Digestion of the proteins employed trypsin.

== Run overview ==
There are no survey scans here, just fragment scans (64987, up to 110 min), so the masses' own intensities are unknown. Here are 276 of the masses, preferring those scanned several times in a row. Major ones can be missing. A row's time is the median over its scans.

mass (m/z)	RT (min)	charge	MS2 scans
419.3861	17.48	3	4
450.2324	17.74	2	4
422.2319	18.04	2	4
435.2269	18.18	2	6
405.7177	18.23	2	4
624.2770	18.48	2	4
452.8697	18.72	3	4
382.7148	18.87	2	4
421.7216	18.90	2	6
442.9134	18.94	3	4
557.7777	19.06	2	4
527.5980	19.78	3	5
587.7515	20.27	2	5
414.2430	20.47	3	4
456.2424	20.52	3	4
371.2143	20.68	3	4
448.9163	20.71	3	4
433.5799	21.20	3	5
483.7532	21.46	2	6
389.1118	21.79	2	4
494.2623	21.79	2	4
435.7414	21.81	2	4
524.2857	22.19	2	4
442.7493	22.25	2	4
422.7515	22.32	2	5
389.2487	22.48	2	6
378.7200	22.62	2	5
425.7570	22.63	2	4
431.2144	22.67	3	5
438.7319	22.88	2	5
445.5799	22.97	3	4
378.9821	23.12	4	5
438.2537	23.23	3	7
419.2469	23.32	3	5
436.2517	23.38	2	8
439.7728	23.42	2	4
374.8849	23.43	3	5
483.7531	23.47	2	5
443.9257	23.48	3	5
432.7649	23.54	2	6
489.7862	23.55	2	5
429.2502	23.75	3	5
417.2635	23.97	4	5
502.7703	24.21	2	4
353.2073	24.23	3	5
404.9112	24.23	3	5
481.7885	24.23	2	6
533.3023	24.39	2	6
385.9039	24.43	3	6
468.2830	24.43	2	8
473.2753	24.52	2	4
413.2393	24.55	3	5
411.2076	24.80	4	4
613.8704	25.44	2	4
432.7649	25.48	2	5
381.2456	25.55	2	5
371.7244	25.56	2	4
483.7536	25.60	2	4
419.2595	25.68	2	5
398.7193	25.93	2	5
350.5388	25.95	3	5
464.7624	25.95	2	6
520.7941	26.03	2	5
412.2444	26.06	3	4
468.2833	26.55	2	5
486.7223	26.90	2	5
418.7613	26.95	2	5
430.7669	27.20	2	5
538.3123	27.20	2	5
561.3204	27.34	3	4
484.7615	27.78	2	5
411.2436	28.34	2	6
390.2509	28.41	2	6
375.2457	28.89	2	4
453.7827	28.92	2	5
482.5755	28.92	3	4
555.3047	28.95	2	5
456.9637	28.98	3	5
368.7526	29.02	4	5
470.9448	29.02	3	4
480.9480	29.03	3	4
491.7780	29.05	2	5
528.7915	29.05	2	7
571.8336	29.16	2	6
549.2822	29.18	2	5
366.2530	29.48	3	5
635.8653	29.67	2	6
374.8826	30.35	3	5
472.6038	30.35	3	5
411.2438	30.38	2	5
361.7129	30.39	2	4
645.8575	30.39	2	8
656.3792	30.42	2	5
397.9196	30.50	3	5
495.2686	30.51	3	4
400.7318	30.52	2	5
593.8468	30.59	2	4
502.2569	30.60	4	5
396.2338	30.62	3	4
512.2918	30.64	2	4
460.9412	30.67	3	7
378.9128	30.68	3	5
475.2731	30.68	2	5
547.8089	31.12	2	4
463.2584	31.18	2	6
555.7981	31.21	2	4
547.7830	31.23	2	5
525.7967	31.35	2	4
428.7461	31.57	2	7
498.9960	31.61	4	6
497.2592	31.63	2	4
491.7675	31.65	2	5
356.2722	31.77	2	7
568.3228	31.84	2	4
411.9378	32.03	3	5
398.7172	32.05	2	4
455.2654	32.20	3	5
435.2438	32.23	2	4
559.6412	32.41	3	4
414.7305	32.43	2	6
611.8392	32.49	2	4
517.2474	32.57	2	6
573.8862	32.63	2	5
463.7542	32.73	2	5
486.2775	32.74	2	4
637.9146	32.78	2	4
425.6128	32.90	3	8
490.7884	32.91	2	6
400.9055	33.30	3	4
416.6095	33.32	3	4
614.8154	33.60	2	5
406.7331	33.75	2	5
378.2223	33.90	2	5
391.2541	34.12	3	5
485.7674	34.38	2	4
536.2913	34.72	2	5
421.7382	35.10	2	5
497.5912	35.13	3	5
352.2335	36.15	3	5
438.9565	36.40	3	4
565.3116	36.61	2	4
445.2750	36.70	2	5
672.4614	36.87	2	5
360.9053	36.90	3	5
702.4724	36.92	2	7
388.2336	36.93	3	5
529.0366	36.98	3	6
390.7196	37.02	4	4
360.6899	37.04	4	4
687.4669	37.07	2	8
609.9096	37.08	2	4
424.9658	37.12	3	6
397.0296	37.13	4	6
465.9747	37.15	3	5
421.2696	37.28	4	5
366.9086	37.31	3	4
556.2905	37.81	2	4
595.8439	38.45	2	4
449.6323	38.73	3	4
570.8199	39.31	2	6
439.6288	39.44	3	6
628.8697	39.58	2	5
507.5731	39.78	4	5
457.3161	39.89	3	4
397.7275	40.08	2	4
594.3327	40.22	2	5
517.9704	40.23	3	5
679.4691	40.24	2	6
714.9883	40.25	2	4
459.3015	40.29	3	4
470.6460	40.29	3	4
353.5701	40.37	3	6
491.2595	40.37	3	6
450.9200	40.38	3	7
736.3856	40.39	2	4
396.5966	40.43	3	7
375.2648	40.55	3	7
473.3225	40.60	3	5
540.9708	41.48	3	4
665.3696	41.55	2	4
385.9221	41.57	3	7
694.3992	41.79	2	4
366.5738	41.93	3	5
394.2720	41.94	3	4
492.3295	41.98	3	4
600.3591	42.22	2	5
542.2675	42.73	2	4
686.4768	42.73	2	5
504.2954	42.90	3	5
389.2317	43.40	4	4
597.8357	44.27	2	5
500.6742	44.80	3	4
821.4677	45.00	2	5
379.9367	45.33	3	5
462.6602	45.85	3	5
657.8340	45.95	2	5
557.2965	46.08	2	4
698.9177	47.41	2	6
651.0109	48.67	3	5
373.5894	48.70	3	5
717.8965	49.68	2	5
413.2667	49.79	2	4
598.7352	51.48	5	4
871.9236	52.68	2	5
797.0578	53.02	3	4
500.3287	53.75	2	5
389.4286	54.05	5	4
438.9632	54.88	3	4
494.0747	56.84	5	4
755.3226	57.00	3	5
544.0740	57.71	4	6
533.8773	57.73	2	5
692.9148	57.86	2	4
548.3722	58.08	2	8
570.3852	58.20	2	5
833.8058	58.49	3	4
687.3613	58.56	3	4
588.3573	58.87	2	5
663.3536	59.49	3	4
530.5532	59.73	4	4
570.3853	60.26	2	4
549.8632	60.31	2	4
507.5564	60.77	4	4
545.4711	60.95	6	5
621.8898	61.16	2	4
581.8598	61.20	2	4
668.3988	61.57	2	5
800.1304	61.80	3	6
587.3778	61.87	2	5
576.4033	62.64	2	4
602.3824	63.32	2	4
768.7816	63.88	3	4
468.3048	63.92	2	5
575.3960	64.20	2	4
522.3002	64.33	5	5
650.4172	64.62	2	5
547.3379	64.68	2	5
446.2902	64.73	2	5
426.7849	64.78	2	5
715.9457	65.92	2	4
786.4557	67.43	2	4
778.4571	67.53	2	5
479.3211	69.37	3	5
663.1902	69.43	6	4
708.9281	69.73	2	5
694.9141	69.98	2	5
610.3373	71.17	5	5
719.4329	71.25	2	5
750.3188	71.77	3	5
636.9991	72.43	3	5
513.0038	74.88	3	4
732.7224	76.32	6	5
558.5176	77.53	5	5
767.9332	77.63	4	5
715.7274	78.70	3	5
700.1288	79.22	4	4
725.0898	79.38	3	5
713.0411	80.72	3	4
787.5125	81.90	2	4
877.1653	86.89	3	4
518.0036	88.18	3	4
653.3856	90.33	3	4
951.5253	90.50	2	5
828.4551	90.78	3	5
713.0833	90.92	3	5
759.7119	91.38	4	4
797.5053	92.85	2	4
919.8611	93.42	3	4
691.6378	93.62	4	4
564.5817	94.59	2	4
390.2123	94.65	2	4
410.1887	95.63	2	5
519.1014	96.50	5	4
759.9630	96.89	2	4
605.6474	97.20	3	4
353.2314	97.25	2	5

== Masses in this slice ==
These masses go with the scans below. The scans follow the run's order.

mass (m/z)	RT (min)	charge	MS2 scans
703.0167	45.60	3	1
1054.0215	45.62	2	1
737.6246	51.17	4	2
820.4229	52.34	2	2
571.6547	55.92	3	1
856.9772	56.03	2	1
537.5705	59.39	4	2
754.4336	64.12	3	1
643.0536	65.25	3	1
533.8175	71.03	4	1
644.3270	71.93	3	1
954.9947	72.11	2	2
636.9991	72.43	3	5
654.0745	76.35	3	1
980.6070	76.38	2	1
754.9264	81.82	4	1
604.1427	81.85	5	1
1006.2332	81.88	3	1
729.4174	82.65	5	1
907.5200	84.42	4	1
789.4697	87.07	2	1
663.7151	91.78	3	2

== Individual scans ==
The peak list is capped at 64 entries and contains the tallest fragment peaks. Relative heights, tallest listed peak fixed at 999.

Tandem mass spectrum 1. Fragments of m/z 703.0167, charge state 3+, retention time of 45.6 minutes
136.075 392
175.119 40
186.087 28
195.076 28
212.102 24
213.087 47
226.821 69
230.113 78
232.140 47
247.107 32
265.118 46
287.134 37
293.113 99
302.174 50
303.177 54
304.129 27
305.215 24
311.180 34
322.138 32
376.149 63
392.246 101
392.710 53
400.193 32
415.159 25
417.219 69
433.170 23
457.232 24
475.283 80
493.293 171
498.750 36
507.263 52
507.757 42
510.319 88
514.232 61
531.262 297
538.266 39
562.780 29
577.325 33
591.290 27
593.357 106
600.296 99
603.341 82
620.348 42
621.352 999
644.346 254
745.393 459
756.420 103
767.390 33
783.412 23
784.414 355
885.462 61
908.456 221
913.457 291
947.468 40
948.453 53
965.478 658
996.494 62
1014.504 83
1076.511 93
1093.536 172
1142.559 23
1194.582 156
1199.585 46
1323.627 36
Peptide call: (+304.21)-STQYETQGYTINNAGR
Confidence: 0.99
Identified fragments:
  175.12 y1
  232.14 y2
  303.18 y3
  417.22 y4
  531.26 y5
  644.35 y6
  745.39 y7
  908.46 y8
  965.48 y9
  1093.54 y10
  1194.58 y11
  1323.63 y12
  392.25 b1
  493.29 b2
  621.35 b3
  784.41 b4
  913.46 b5
  1014.50 b6
  1142.56 b7
  1199.59 b8
  400.19 y4-17
  514.23 y5-17
  947.47 y9-18
  948.45 y9-17
  1076.51 y10-17
  538.27 y10-18^2
  475.28 b2-18
  603.34 b3-18
  767.39 b4-17
  996.49 b6-18
  593.36 a3
  756.42 a4
  885.46 a5
  186.09 internal QG
  212.10 internal TQ-18
  230.11 internal TQ
  247.11 internal YT-18
  265.12 internal YT
  287.13 internal TQG
  293.11 internal YE
  304.13 internal GYT-18
  322.14 internal GYT
  136.08 imm(Y)
  305.22 cleaved tag

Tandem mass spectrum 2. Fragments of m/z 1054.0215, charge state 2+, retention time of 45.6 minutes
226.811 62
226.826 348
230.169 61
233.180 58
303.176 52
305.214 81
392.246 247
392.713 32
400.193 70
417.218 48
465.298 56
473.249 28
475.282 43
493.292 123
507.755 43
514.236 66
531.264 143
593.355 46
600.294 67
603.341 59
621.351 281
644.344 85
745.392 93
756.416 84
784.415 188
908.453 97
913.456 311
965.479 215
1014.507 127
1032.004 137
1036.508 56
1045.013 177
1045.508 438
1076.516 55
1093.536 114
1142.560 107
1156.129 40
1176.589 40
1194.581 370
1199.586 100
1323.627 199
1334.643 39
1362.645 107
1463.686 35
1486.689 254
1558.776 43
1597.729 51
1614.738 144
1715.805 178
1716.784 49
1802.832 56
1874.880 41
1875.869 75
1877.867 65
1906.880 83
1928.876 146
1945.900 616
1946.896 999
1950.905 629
The same neutral mass as scan 1, in a different charge state and at about the same time. Shared peaks include that scan's y5, y6, y7, y8, y9, y10, y11 and y12.
Peptide call: (+304.21)-STQYETQGYTINNAGR
Confidence: 0.99
Identified fragments:
  303.18 y3
  417.22 y4
  531.26 y5
  644.34 y6
  745.39 y7
  908.45 y8
  965.48 y9
  1093.54 y10
  1194.58 y11
  1323.63 y12
  1486.69 y13
  1614.74 y14
  1715.81 y15
  392.25 b1
  493.29 b2
  621.35 b3
  784.42 b4
  913.46 b5
  1014.51 b6
  1142.56 b7
  1199.59 b8
  1362.65 b9
  1463.69 b10
  400.19 y4-17
  514.24 y5-17
  1076.52 y10-17
  1597.73 y14-17
  475.28 b2-18
  603.34 b3-18
  1558.78 b11-18
  465.30 a2
  593.36 a3
  756.42 a4
  1334.64 a9
  1045.01 prec-18^2
  1045.51 prec-17^2
  305.21 cleaved tag

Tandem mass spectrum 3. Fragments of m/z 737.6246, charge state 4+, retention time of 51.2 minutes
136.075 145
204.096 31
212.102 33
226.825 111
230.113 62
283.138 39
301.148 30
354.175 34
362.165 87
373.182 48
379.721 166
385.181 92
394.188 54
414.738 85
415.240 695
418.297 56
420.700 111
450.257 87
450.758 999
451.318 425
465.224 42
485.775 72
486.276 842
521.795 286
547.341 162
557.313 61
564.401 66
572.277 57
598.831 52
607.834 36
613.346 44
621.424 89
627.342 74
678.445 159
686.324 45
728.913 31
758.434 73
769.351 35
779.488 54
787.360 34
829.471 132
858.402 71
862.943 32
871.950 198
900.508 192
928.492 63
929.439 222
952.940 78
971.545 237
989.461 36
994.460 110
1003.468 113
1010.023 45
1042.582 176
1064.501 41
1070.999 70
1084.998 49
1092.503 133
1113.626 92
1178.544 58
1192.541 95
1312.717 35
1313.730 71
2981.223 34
Peptide call: RTDAQNTAAYIGNGDRAETYTGGLK(+304.21)
Confidence: 0.99
Identified fragments:
  451.32 y1
  564.40 y2
  621.42 y3
  678.45 y4
  779.49 y5
  871.95 y14^2
  928.49 y15^2
  1010.02 y16^2
  373.18 b3
  572.28 b5
  686.32 b6
  787.36 b7
  394.19 b7^2
  858.40 b8
  929.44 b9
  465.22 b9^2
  1092.50 b10
  952.94 b18^2
  1003.47 b19^2
  1085.00 b20^2
  1192.54 b23^2
  862.94 y14-18^2
  769.35 b7-18
  385.18 b7-18^2
  420.70 b8-18^2
  994.46 b19-18^2
  1064.50 a10
  136.08 imm(Y)

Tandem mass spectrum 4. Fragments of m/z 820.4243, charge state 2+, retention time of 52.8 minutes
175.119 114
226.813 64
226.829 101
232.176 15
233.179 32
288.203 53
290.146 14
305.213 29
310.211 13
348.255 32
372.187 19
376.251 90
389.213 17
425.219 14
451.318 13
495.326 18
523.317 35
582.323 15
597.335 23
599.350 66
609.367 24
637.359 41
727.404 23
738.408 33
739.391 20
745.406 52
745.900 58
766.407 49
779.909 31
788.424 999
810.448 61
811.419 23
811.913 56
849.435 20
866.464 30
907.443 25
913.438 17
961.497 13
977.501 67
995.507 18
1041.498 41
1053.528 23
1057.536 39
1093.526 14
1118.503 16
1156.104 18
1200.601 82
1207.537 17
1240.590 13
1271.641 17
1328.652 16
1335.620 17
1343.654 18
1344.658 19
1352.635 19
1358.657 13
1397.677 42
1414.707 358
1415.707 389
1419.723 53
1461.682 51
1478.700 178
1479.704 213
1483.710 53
Peptide call: (+304.21)-AFNEM(+15.99)QPIVDR
Confidence: 0.99
Identified fragments:
  175.12 y1
  290.15 y2
  389.21 y3
  599.35 y5
  727.40 y6
  376.25 b1
  523.32 b2
  637.36 b3
  766.41 b4
  913.44 b5
  1041.50 b6
  372.19 y3-17
  582.32 y5-17
  810.45 y7-64
  1053.53 y9-64
  1200.60 y10-64
  849.44 b5-64
  977.50 b6-64
  348.26 a1
  495.33 a2
  609.37 a3
  738.41 a4
  788.42 prec-64^2
  811.42 prec-18^2
  811.91 prec-17^2
  305.21 cleaved tag

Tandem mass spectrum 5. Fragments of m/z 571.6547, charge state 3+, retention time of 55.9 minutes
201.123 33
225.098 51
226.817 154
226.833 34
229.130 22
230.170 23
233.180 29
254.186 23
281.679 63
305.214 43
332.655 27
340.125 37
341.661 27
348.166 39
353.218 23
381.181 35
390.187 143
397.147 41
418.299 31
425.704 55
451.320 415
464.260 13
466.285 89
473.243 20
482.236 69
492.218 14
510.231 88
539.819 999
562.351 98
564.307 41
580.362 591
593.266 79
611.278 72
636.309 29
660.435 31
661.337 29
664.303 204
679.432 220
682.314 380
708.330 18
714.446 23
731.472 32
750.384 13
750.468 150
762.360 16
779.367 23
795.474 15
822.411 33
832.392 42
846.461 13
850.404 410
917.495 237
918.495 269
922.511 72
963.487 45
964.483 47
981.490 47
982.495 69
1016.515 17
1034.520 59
Peptide call: SHDGLTAPAIAVEK(+304.21)
Confidence: 0.99
Identified fragments:
  451.32 y1
  580.36 y2
  679.43 y3
  750.47 y4
  225.10 b2
  340.13 b3
  397.15 b4
  510.23 b5
  611.28 b6
  682.31 b7
  341.66 b7^2
  779.37 b8
  390.19 b8^2
  850.40 b9
  425.70 b9^2
  963.49 b10
  1034.52 b11
  562.35 y2-18
  281.68 y2-18^2
  492.22 b5-18
  593.27 b6-18
  664.30 b7-18
  332.66 b7-18^2
  381.18 b8-18^2
  832.39 b9-18
  473.24 b10-18^2
  1016.52 b11-18
  482.24 a5
  822.41 a9
  353.22 internal APAI
  305.21 cleaved tag
  964.48 b10 M+1

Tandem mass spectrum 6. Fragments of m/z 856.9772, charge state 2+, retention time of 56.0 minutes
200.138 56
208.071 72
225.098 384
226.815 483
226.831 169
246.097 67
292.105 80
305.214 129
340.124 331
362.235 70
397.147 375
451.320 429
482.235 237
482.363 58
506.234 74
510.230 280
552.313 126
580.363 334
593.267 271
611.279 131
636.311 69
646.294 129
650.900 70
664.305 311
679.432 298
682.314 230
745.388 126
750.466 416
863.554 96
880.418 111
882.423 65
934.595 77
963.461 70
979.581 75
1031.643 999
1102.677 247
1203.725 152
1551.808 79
Same neutral mass as scan 5, at another charge and at about the same time. Shared peaks include scan 5's b4, b5, b6, b7, y1, y2, y3 and y4.
Peptide call: SHDGLTAPAIAVEK(+304.21)
Confidence: 0.99
Identified fragments:
  451.32 y1
  580.36 y2
  679.43 y3
  750.47 y4
  863.55 y5
  934.60 y6
  1031.64 y7
  1102.68 y8
  1203.73 y9
  225.10 b2
  340.12 b3
  397.15 b4
  510.23 b5
  611.28 b6
  682.31 b7
  593.27 b6-18
  664.31 b7-18
  482.24 a5
  305.21 cleaved tag

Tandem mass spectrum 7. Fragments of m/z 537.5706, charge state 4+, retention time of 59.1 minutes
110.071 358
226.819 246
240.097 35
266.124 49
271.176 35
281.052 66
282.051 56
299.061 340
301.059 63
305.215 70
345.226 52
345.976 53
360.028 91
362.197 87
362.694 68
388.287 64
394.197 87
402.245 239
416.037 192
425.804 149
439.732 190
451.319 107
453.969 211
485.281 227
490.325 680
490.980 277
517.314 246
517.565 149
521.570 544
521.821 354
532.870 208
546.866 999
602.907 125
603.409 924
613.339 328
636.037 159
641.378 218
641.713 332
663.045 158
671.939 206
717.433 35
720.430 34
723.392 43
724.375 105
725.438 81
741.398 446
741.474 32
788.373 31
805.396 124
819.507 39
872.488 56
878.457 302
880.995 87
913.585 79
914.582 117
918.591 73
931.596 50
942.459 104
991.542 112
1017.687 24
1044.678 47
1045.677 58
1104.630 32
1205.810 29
Peptide call: (+304.21)-LK(+304.21)EIIHQQM(+15.99)GGLR
Confidence: 0.99
Identified fragments:
  345.23 y3
  402.25 y4
  805.40 y7
  942.46 y8
  425.80 b2^2
  490.33 b3^2
  546.87 b4^2
  1205.81 b5
  603.41 b5^2
  671.94 b6^2
  490.98 b7^3
  271.18 y2-17
  485.28 y5-64
  613.34 y6-64
  741.40 y7-64
  788.37 y7-17
  878.46 y8-64
  991.54 y9-64
  1104.63 y10-64
  521.57 prec-64^4
  110.07 imm(H)
  305.22 cleaved tag
  521.82 prec-64^4 M+1

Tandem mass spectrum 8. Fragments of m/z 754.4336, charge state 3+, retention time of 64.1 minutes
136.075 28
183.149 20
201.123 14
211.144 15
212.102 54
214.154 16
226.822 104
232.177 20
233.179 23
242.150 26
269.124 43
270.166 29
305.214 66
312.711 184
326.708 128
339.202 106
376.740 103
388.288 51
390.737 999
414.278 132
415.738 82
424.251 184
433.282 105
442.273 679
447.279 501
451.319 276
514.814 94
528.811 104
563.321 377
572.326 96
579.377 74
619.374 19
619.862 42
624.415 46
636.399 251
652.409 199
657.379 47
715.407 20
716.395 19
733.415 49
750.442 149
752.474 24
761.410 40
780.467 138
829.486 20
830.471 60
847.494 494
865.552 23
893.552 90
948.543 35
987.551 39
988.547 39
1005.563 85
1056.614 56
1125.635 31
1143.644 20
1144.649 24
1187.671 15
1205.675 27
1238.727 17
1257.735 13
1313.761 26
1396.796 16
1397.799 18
Peptide call: (+304.21)-HPLQLYSLGTPNGQK(+304.21)
Confidence: 0.99
Identified fragments:
  451.32 y1
  579.38 y2
  636.40 y3
  750.44 y4
  847.49 y5
  424.25 y5^2
  948.54 y6
  1005.56 y7
  1205.68 y9
  442.27 b1
  270.17 b2^2
  652.41 b3
  326.71 b3^2
  780.47 b4
  390.74 b4^2
  893.55 b5
  447.28 b5^2
  1056.61 b6
  528.81 b6^2
  1143.64 b7
  572.33 b7^2
  1313.76 b9
  657.38 b9^2
  619.37 y3-17
  733.42 y4-17
  830.47 y5-17
  415.74 y5-17^2
  987.55 y7-18
  1187.67 y9-18
  1125.64 b7-18
  563.32 b7-18^2
  1238.73 b8-18
  619.86 b8-18^2
  1396.80 b10-18
  414.28 a1
  624.42 a3
  752.47 a4
  865.55 a5
  183.15 internal PL-28
  201.12 internal SL
  211.14 internal PL
  212.10 internal PN
  214.15 internal LQ-28
  242.15 internal LQ
  269.12 internal PNG
  339.20 internal PLQ
  136.08 imm(Y)
  305.21 cleaved tag
  988.55 y7-18 M+1
  1144.65 b7 M+1
  1397.80 b10-18 M+1

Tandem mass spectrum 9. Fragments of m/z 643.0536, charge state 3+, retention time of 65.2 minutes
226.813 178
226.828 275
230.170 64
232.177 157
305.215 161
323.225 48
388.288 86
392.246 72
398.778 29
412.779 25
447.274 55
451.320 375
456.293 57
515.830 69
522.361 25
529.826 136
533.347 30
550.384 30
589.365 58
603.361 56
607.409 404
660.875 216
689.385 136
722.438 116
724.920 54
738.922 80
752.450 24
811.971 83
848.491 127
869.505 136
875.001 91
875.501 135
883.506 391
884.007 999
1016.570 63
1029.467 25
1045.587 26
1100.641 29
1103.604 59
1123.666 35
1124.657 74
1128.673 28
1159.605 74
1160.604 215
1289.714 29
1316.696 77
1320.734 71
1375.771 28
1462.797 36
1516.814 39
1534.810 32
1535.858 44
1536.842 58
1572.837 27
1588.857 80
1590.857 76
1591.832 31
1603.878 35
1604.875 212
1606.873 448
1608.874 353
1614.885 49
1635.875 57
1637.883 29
Peptide call: (+304.21)-SK(+304.21)SFFDGVK(+304.21)
Confidence: 0.99
Identified fragments:
  451.32 y1
  550.38 y2
  607.41 y3
  722.44 y4
  869.51 y5
  1016.57 y6
  1103.60 y7
  392.25 b1
  412.78 b2^2
  456.29 b3^2
  529.83 b4^2
  603.36 b5^2
  1320.73 b6
  660.88 b6^2
  689.39 b7^2
  738.92 b8^2
  305.22 cleaved tag

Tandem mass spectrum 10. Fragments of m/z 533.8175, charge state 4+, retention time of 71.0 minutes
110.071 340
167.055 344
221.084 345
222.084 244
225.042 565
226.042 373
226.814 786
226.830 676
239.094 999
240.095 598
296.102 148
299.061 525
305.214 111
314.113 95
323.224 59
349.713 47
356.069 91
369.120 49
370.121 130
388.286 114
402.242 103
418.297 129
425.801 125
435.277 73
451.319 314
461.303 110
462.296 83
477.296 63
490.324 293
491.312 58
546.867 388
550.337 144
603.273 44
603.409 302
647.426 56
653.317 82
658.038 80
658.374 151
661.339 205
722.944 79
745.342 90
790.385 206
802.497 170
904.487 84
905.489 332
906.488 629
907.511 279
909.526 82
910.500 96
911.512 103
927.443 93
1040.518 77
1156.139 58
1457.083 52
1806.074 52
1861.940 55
Against scan 7, the neutral mass is about 15.01 Da lighter. Recurring here: scan 7's b2^2, b3^2, b4^2, b5^2 and y4. Shifted by that mass: that scan's y7 to 790.39, y8 to 927.44.
Peptide call: (+304.21)-LK(+304.21)EIIHQ(+0.98)QMGGLR
Confidence: 0.98
Identified fragments:
  402.24 y4
  661.34 y6
  790.39 y7
  927.44 y8
  1040.52 y9
  418.30 b1
  425.80 b2^2
  490.32 b3^2
  546.87 b4^2
  603.41 b5^2
  491.31 b7^3
  110.07 imm(H)
  305.21 cleaved tag

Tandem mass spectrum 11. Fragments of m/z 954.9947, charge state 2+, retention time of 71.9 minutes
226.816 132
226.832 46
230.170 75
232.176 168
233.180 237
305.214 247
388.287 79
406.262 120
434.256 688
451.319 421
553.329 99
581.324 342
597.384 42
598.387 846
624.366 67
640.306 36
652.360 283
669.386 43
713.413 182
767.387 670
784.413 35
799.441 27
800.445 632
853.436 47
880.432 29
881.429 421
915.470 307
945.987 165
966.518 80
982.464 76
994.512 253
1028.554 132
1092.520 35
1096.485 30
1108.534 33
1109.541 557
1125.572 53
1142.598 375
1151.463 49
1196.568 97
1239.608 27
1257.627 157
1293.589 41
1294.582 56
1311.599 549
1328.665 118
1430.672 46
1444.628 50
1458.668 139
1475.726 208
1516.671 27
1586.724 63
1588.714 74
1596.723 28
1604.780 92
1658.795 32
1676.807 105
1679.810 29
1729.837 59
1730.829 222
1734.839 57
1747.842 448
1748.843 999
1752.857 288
Peptide call: (+304.21)-EFADNLDSDFK(+304.21)
Confidence: 0.99
Identified fragments:
  451.32 y1
  598.39 y2
  713.41 y3
  800.45 y4
  915.47 y5
  1028.55 y6
  1142.60 y7
  1257.63 y8
  1328.67 y9
  1475.73 y10
  434.26 b1
  581.32 b2
  652.36 b3
  767.39 b4
  881.43 b5
  994.51 b6
  1109.54 b7
  1196.57 b8
  1311.60 b9
  1458.67 b10
  1125.57 y7-17
  1239.61 y8-18
  1092.52 b7-17
  1293.59 b9-18
  1294.58 b9-17
  406.26 a1
  553.33 a2
  624.37 a3
  853.44 a5
  966.52 a6
  1430.67 a10
  945.99 prec-18^2
  305.21 cleaved tag

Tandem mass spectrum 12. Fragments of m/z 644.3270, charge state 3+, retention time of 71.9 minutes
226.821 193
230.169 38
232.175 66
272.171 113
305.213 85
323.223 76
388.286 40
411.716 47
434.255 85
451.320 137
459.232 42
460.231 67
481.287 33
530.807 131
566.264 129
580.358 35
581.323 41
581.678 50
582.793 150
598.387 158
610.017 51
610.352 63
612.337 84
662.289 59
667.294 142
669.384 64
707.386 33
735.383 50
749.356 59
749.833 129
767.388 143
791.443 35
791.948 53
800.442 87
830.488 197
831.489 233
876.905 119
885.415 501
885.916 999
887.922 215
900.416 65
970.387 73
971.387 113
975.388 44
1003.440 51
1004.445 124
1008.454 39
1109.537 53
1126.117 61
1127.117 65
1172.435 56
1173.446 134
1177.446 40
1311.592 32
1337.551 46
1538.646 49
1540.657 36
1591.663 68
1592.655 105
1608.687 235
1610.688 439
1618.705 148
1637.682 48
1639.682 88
Peptide call: (+304.21)-EFADNLDSDFK(+304.21) and a sodium ion in place of a proton (+21.982 Da), position not fixed by the fragments
Confidence: 0.40
Competing matches: something unlisted - 0.60
Identified fragments:
  451.32 y1
  598.39 y2
  411.72 y4^2
  582.79 y7^2
  749.36 y10^2
  434.26 b1
  581.32 b2
  767.39 b4
  1109.54 b7
  305.21 cleaved tag

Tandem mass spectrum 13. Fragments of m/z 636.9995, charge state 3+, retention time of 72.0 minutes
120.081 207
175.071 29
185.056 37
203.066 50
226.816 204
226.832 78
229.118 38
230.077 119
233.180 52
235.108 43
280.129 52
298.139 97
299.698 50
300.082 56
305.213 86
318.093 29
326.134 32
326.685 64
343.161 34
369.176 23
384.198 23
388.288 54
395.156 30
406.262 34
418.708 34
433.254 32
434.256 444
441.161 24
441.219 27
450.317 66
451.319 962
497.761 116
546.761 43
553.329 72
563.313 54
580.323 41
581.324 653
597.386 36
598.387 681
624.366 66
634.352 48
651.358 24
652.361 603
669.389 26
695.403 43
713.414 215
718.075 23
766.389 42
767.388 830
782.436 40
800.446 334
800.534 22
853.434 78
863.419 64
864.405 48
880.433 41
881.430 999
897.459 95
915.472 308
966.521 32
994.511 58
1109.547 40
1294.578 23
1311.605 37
The same neutral mass as scan 11, at another charge and at about the same time. Shared peaks include that scan's b6, b7, b9, y1, y2, y3, y4 and y5.
Peptide call: (+304.21)-EFADNLDSDFK(+304.21)
Confidence: 0.99
Identified fragments:
  451.32 y1
  598.39 y2
  299.70 y2^2
  713.41 y3
  800.45 y4
  915.47 y5
  434.26 b1
  581.32 b2
  652.36 b3
  767.39 b4
  881.43 b5
  994.51 b6
  1109.55 b7
  1311.61 b9
  695.40 y3-18
  782.44 y4-18
  897.46 y5-18
  563.31 b2-18
  634.35 b3-18
  863.42 b5-18
  864.41 b5-17
  1294.58 b9-17
  406.26 a1
  553.33 a2
  624.37 a3
  853.43 a5
  966.52 a6
  175.07 internal DS-28
  185.06 internal DS-18
  203.07 internal DS
  229.12 internal LD
  230.08 internal DN
  300.08 internal DSD-18
  318.09 internal DSD
  343.16 internal DNL
  120.08 imm(F)
  305.21 cleaved tag

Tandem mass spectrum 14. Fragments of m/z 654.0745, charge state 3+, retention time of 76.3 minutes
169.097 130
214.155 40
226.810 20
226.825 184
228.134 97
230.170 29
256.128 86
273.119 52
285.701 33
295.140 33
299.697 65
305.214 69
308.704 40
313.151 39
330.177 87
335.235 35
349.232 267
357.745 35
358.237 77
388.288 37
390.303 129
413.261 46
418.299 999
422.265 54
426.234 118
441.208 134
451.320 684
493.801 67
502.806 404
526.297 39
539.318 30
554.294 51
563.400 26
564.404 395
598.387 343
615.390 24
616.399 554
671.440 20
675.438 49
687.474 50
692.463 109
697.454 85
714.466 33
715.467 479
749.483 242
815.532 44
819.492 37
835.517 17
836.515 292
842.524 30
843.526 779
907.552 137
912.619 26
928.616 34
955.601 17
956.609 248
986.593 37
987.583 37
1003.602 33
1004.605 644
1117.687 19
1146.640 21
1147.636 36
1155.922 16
Peptide call: (+304.21)-IPTVQIPASGQLK(+304.21)
Confidence: 0.99
Identified fragments:
  451.32 y1
  564.40 y2
  692.46 y3
  749.48 y4
  836.52 y5
  907.55 y6
  1004.61 y7
  502.81 y7^2
  1117.69 y8
  418.30 b1
  616.40 b3
  715.47 b4
  843.53 b5
  956.61 b6
  675.44 y3-17
  819.49 y5-17
  986.59 y7-18
  987.58 y7-17
  493.80 y7-18^2
  598.39 b3-18
  697.45 b4-18
  390.30 a1
  687.47 a4
  815.53 a5
  928.62 a6
  169.10 internal PA
  228.13 internal VQ
  256.13 internal PAS
  273.12 internal SGQ
  313.15 internal PASG
  426.23 internal PTVQ
  441.21 internal PASGQ
  539.32 internal PTVQI
  554.29 internal PASGQL
  305.21 cleaved tag

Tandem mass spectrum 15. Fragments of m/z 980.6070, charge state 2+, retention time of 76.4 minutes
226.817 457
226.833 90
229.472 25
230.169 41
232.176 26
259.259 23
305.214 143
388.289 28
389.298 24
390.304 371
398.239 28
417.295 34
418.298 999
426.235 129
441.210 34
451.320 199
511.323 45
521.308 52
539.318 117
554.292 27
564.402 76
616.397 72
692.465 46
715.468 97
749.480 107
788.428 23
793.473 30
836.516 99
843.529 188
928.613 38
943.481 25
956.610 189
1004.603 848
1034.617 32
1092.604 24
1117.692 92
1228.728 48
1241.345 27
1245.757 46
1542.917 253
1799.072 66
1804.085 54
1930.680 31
The same neutral mass as scan 14, in a different charge state and at about the same time. The peaks in common include that scan's b6, y1, y2, y3, y4, y5, y7 and y8.
Peptide call: (+304.21)-IPTVQIPASGQLK(+304.21)
Confidence: 0.99
Identified fragments:
  451.32 y1
  564.40 y2
  692.47 y3
  749.48 y4
  836.52 y5
  1004.60 y7
  1117.69 y8
  1245.76 y9
  1542.92 y12
  418.30 b1
  616.40 b3
  715.47 b4
  843.53 b5
  956.61 b6
  1228.73 y9-17
  390.30 a1
  928.61 a6
  426.24 internal PTVQ
  441.21 internal PASGQ
  539.32 internal PTVQI
  554.29 internal PASGQL
  305.21 cleaved tag

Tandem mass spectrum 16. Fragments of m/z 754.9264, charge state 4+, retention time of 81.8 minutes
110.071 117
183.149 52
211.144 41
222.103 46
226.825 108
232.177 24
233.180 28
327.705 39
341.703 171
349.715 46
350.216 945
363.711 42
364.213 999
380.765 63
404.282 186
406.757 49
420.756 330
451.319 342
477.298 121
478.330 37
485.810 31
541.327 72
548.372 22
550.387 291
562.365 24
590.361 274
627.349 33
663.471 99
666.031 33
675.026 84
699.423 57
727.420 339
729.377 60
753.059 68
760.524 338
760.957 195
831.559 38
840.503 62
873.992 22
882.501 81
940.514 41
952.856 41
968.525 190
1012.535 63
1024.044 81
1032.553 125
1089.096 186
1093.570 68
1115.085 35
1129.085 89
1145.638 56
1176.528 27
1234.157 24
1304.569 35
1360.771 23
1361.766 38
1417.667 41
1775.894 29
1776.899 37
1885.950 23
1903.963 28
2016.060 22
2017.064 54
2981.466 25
Peptide call: (+304.21)-VWHILQGDQDLREQYAPLVK(+304.21)
Confidence: 0.99
Identified fragments:
  451.32 y1
  550.39 y2
  663.47 y3
  760.52 y4
  380.77 y4^2
  831.56 y5
  760.96 y10^2
  882.50 y12^2
  968.53 y14^2
  1032.55 y15^2
  1089.10 y16^2
  1145.64 y17^2
  404.28 b1
  590.36 b2
  727.42 b3
  364.21 b3^2
  840.50 b4
  420.76 b4^2
  477.30 b5^2
  541.33 b6^2
  627.35 b8^2
  675.03 b14^3
  1093.57 b15^2
  729.38 b15^3
  1129.09 b16^2
  753.06 b16^3
  1234.16 b18^2
  873.99 y12-17^2
  1024.04 y15-17^2
  562.37 a2
  699.42 a3
  183.15 internal PL-28
  211.14 internal PL
  110.07 imm(H)

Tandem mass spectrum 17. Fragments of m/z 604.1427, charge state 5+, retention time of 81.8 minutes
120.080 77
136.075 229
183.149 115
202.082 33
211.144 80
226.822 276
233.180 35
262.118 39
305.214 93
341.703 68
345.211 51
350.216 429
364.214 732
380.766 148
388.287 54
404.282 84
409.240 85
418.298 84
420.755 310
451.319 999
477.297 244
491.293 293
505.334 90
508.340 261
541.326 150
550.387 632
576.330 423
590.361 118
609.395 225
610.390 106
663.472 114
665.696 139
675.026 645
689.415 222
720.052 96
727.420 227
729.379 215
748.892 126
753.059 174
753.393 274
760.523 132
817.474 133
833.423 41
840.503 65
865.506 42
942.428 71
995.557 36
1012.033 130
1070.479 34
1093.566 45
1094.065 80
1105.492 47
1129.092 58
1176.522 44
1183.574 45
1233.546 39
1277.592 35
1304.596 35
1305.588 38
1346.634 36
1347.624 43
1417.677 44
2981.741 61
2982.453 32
The same neutral mass as scan 16, at another charge and at about the same time. Recurring here: scan 16's b15^3, b16^2, b16^3, y1, y2, y3, y4 and y4^2.
Peptide call: (+304.21)-VWHILQGDQDLREQYAPLVK(+304.21)
Confidence: 0.99
Identified fragments:
  451.32 y1
  550.39 y2
  663.47 y3
  760.52 y4
  380.77 y4^2
  404.28 b1
  590.36 b2
  727.42 b3
  364.21 b3^2
  840.50 b4
  420.76 b4^2
  477.30 b5^2
  541.33 b6^2
  748.89 b10^2
  1012.03 b14^2
  675.03 b14^3
  1093.57 b15^2
  729.38 b15^3
  1129.09 b16^2
  753.06 b16^3
  183.15 internal PL-28
  211.14 internal PL
  136.08 imm(Y)
  305.21 cleaved tag
  753.39 b16^3 M+1
  1094.07 b15^2 M+1
Likely also present: (+304.21)-EAAIQVSNVAIFNAATGK(+304.21) (4+, m/z 603.85): y2 508.34, b3 576.33, b4 689.42, b5 817.47, y6 865.51

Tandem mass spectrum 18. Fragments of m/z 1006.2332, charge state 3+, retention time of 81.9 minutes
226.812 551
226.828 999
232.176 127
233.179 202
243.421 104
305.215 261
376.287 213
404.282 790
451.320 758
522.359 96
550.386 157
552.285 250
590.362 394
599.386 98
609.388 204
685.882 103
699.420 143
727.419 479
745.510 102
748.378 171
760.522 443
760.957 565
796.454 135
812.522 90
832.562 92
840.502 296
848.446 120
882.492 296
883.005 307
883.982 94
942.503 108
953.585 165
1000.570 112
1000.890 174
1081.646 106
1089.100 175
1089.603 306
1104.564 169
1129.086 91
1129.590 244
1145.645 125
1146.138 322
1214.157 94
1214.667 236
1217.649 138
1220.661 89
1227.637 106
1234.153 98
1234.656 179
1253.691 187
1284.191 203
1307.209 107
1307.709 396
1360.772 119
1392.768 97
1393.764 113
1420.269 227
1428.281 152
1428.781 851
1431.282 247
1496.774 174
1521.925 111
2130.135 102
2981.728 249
The same neutral mass as scan 17, at another charge and at about the same time. Recurring here: scan 17's b1, b2, b3, b4, b16^2, y1, y2 and y4.
Peptide call: (+304.21)-VWHILQGDQDLREQYAPLVK(+304.21)
Confidence: 0.99
Identified fragments:
  451.32 y1
  550.39 y2
  760.52 y4
  760.96 y10^2
  882.49 y12^2
  1089.10 y16^2
  1145.65 y17^2
  1214.16 y18^2
  1307.21 y19^2
  404.28 b1
  590.36 b2
  727.42 b3
  840.50 b4
  953.59 b5
  1081.65 b6
  1253.69 b8
  1496.77 b10
  1129.09 b16^2
  1234.15 b18^2
  376.29 a1
  699.42 a3
  305.22 cleaved tag
  1089.60 y16^2 M+1
  1146.14 y17^2 M+1
  1214.67 y18^2 M+1
  1234.66 b18^2 M+1

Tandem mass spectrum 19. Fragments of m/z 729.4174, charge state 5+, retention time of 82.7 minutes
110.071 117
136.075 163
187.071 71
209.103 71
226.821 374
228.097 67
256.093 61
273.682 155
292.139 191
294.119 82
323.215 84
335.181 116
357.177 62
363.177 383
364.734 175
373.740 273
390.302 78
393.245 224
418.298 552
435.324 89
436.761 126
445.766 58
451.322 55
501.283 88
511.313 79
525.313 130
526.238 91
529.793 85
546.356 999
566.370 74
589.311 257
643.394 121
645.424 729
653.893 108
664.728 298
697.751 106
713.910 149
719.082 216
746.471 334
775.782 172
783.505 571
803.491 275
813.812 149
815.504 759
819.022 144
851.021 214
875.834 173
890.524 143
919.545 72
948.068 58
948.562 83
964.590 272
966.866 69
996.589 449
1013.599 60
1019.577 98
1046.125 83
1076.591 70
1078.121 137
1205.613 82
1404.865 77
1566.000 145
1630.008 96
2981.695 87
Peptide call: (+304.21)-IQVTGSEGELGIYPGHAPLLTAIK(+304.21)PGM(+15.99)IR
Confidence: 0.99
Identified fragments:
  589.31 y5
  511.31 y6^2
  653.89 y9^2
  1630.01 y12
  815.50 y12^2
  851.02 y13^2
  919.55 y14^2
  948.07 y15^2
  996.59 y16^2
  664.73 y16^3
  1078.12 y17^2
  719.08 y17^3
  775.78 y19^3
  418.30 b1
  546.36 b2
  645.42 b3
  746.47 b4
  803.49 b5
  890.52 b6
  1076.59 b8
  525.31 y5-64
  1566.00 y12-64
  783.51 y12-64^2
  819.02 y13-64^2
  964.59 y16-64^2
  1046.13 y17-64^2
  390.30 a1
  187.07 internal EG
  209.10 internal HA
  292.14 internal PGH
  357.18 internal GELG
  363.18 internal PGHA
  110.07 imm(H)
  136.08 imm(Y)
  948.56 y15^2 M+1

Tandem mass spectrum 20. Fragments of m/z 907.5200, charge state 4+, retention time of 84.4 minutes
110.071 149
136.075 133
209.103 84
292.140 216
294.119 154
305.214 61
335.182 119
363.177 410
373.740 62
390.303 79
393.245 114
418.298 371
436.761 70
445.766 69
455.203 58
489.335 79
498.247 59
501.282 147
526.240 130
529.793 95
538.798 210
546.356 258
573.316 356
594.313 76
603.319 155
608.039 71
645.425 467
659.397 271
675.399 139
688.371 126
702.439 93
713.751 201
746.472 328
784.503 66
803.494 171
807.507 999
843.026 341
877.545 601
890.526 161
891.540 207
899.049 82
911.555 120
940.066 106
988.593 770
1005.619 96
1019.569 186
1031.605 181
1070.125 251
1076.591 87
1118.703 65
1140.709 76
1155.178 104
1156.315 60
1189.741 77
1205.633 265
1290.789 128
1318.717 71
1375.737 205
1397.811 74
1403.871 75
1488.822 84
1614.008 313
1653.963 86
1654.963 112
Relative to scan 19, this peptide measures about 16.00 Da lighter. The peaks in common include scan 19's b1, b2, b3, b4, b5, b6 and b8. Moved by the same mass, divided by the ion's charge: that scan's y5 to 573.32, y12 to 1614.01, y12^2 to 807.51, y13^2 to 843.03, y14^2 to 911.56.
Peptide call: (+304.21)-IQVTGSEGELGIYPGHAPLLTAIK(+304.21)PGMIR
Confidence: 0.99
Identified fragments:
  573.32 y5
  1005.62 y6
  1118.70 y7
  1189.74 y8
  1290.79 y9
  1403.87 y10
  702.44 y10^2
  1614.01 y12
  807.51 y12^2
  843.03 y13^2
  911.56 y14^2
  608.04 y14^3
  940.07 y15^2
  988.59 y16^2
  659.40 y16^3
  1070.13 y17^2
  713.75 y17^3
  1155.18 y19^2
  418.30 b1
  546.36 b2
  645.43 b3
  746.47 b4
  803.49 b5
  890.53 b6
  1019.57 b7
  1076.59 b8
  1205.63 b9
  1318.72 b10
  1375.74 b11
  1488.82 b12
  390.30 a1
  209.10 internal HA
  292.14 internal PGH
  363.18 internal PGHA
  455.20 internal YPGH
  110.07 imm(H)
  136.08 imm(Y)
  305.21 cleaved tag

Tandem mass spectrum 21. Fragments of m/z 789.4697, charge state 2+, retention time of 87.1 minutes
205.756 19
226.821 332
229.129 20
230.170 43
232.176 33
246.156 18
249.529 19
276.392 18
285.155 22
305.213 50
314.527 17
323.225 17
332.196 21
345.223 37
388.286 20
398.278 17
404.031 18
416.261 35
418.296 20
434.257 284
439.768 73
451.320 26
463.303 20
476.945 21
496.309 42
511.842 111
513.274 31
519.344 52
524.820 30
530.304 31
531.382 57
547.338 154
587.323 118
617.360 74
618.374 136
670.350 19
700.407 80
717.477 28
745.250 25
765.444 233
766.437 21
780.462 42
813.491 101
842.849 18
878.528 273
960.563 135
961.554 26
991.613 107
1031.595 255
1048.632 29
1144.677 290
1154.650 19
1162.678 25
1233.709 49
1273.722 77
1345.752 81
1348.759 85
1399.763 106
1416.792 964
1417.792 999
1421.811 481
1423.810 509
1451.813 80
Peptide call: (+304.21)-EIAFLIGNAVAR
Confidence: 0.99
Identified fragments:
  246.16 y2
  345.22 y3
  416.26 y4
  530.30 y5
  587.32 y6
  700.41 y7
  813.49 y8
  960.56 y9
  1031.60 y10
  1144.68 y11
  434.26 b1
  547.34 b2
  618.37 b3
  765.44 b4
  878.53 b5
  991.61 b6
  1048.63 b7
  1162.68 b8
  1233.71 b9
  229.13 y2-17
  513.27 y5-17
  519.34 a2
  780.46 prec-18^2
  285.16 internal IGN
  332.20 internal IAF
  305.21 cleaved tag

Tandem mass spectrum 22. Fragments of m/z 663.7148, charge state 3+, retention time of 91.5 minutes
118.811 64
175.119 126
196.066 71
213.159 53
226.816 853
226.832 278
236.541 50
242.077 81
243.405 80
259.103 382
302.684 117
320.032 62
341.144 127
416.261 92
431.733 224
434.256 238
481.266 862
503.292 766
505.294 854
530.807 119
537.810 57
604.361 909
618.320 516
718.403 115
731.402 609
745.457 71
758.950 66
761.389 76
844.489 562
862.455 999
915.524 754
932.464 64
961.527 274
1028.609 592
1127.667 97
Peptide call: (+304.21)-EAVNQVISLLDSGALR
Confidence: 0.99
Identified fragments:
  175.12 y1
  416.26 y4
  503.29 y5
  618.32 y6
  731.40 y7
  844.49 y8
  434.26 b1
  505.29 b2
  604.36 b3
  718.40 b4
  213.16 internal VI

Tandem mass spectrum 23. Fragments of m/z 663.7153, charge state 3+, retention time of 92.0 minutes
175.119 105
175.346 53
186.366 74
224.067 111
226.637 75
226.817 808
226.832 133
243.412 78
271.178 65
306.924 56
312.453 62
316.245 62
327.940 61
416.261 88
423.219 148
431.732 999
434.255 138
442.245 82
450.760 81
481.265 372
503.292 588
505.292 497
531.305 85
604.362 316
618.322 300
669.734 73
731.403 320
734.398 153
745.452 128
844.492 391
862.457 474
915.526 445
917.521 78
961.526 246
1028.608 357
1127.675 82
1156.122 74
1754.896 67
Same precursor as scan 22 and at about the same time. Shared peaks include scan 22's b2, b3, y1, y4, y5, y6, y7 and y8.
Peptide call: (+304.21)-EAVNQVISLLDSGALR
Confidence: 0.99
Identified fragments:
  175.12 y1
  416.26 y4
  503.29 y5
  618.32 y6
  731.40 y7
  844.49 y8
  434.26 b1
  505.29 b2
  604.36 b3
  271.18 y2-17

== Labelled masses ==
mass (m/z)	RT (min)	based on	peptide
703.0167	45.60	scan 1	(+304.21)-STQYETQGYTINNAGR
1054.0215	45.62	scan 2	(+304.21)-STQYETQGYTINNAGR
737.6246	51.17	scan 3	RTDAQNTAAYIGNGDRAETYTGGLK(+304.21)
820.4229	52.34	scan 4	(+304.21)-AFNEM(+15.99)QPIVDR
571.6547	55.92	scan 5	SHDGLTAPAIAVEK(+304.21)
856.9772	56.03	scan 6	SHDGLTAPAIAVEK(+304.21)
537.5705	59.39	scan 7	(+304.21)-LK(+304.21)EIIHQQM(+15.99)GGLR
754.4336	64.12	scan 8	(+304.21)-HPLQLYSLGTPNGQK(+304.21)
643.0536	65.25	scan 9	(+304.21)-SK(+304.21)SFFDGVK(+304.21)
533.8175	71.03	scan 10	(+304.21)-LK(+304.21)EIIHQ(+0.98)QMGGLR
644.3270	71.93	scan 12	(+304.21)-EFADNLDSDFK(+304.21) plus a sodium ion in place of a proton (+21.982 Da), site not determined (only a guess)
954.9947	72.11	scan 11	(+304.21)-EFADNLDSDFK(+304.21)
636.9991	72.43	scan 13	(+304.21)-EFADNLDSDFK(+304.21)
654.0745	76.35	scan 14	(+304.21)-IPTVQIPASGQLK(+304.21)
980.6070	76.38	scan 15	(+304.21)-IPTVQIPASGQLK(+304.21)
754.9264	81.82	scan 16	(+304.21)-VWHILQGDQDLREQYAPLVK(+304.21)
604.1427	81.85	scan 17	(+304.21)-VWHILQGDQDLREQYAPLVK(+304.21)
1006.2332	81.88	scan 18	(+304.21)-VWHILQGDQDLREQYAPLVK(+304.21)
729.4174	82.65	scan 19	(+304.21)-IQVTGSEGELGIYPGHAPLLTAIK(+304.21)PGM(+15.99)IR
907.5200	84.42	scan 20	(+304.21)-IQVTGSEGELGIYPGHAPLLTAIK(+304.21)PGMIR
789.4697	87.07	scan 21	(+304.21)-EIAFLIGNAVAR
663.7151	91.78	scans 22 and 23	(+304.21)-EAVNQVISLLDSGALR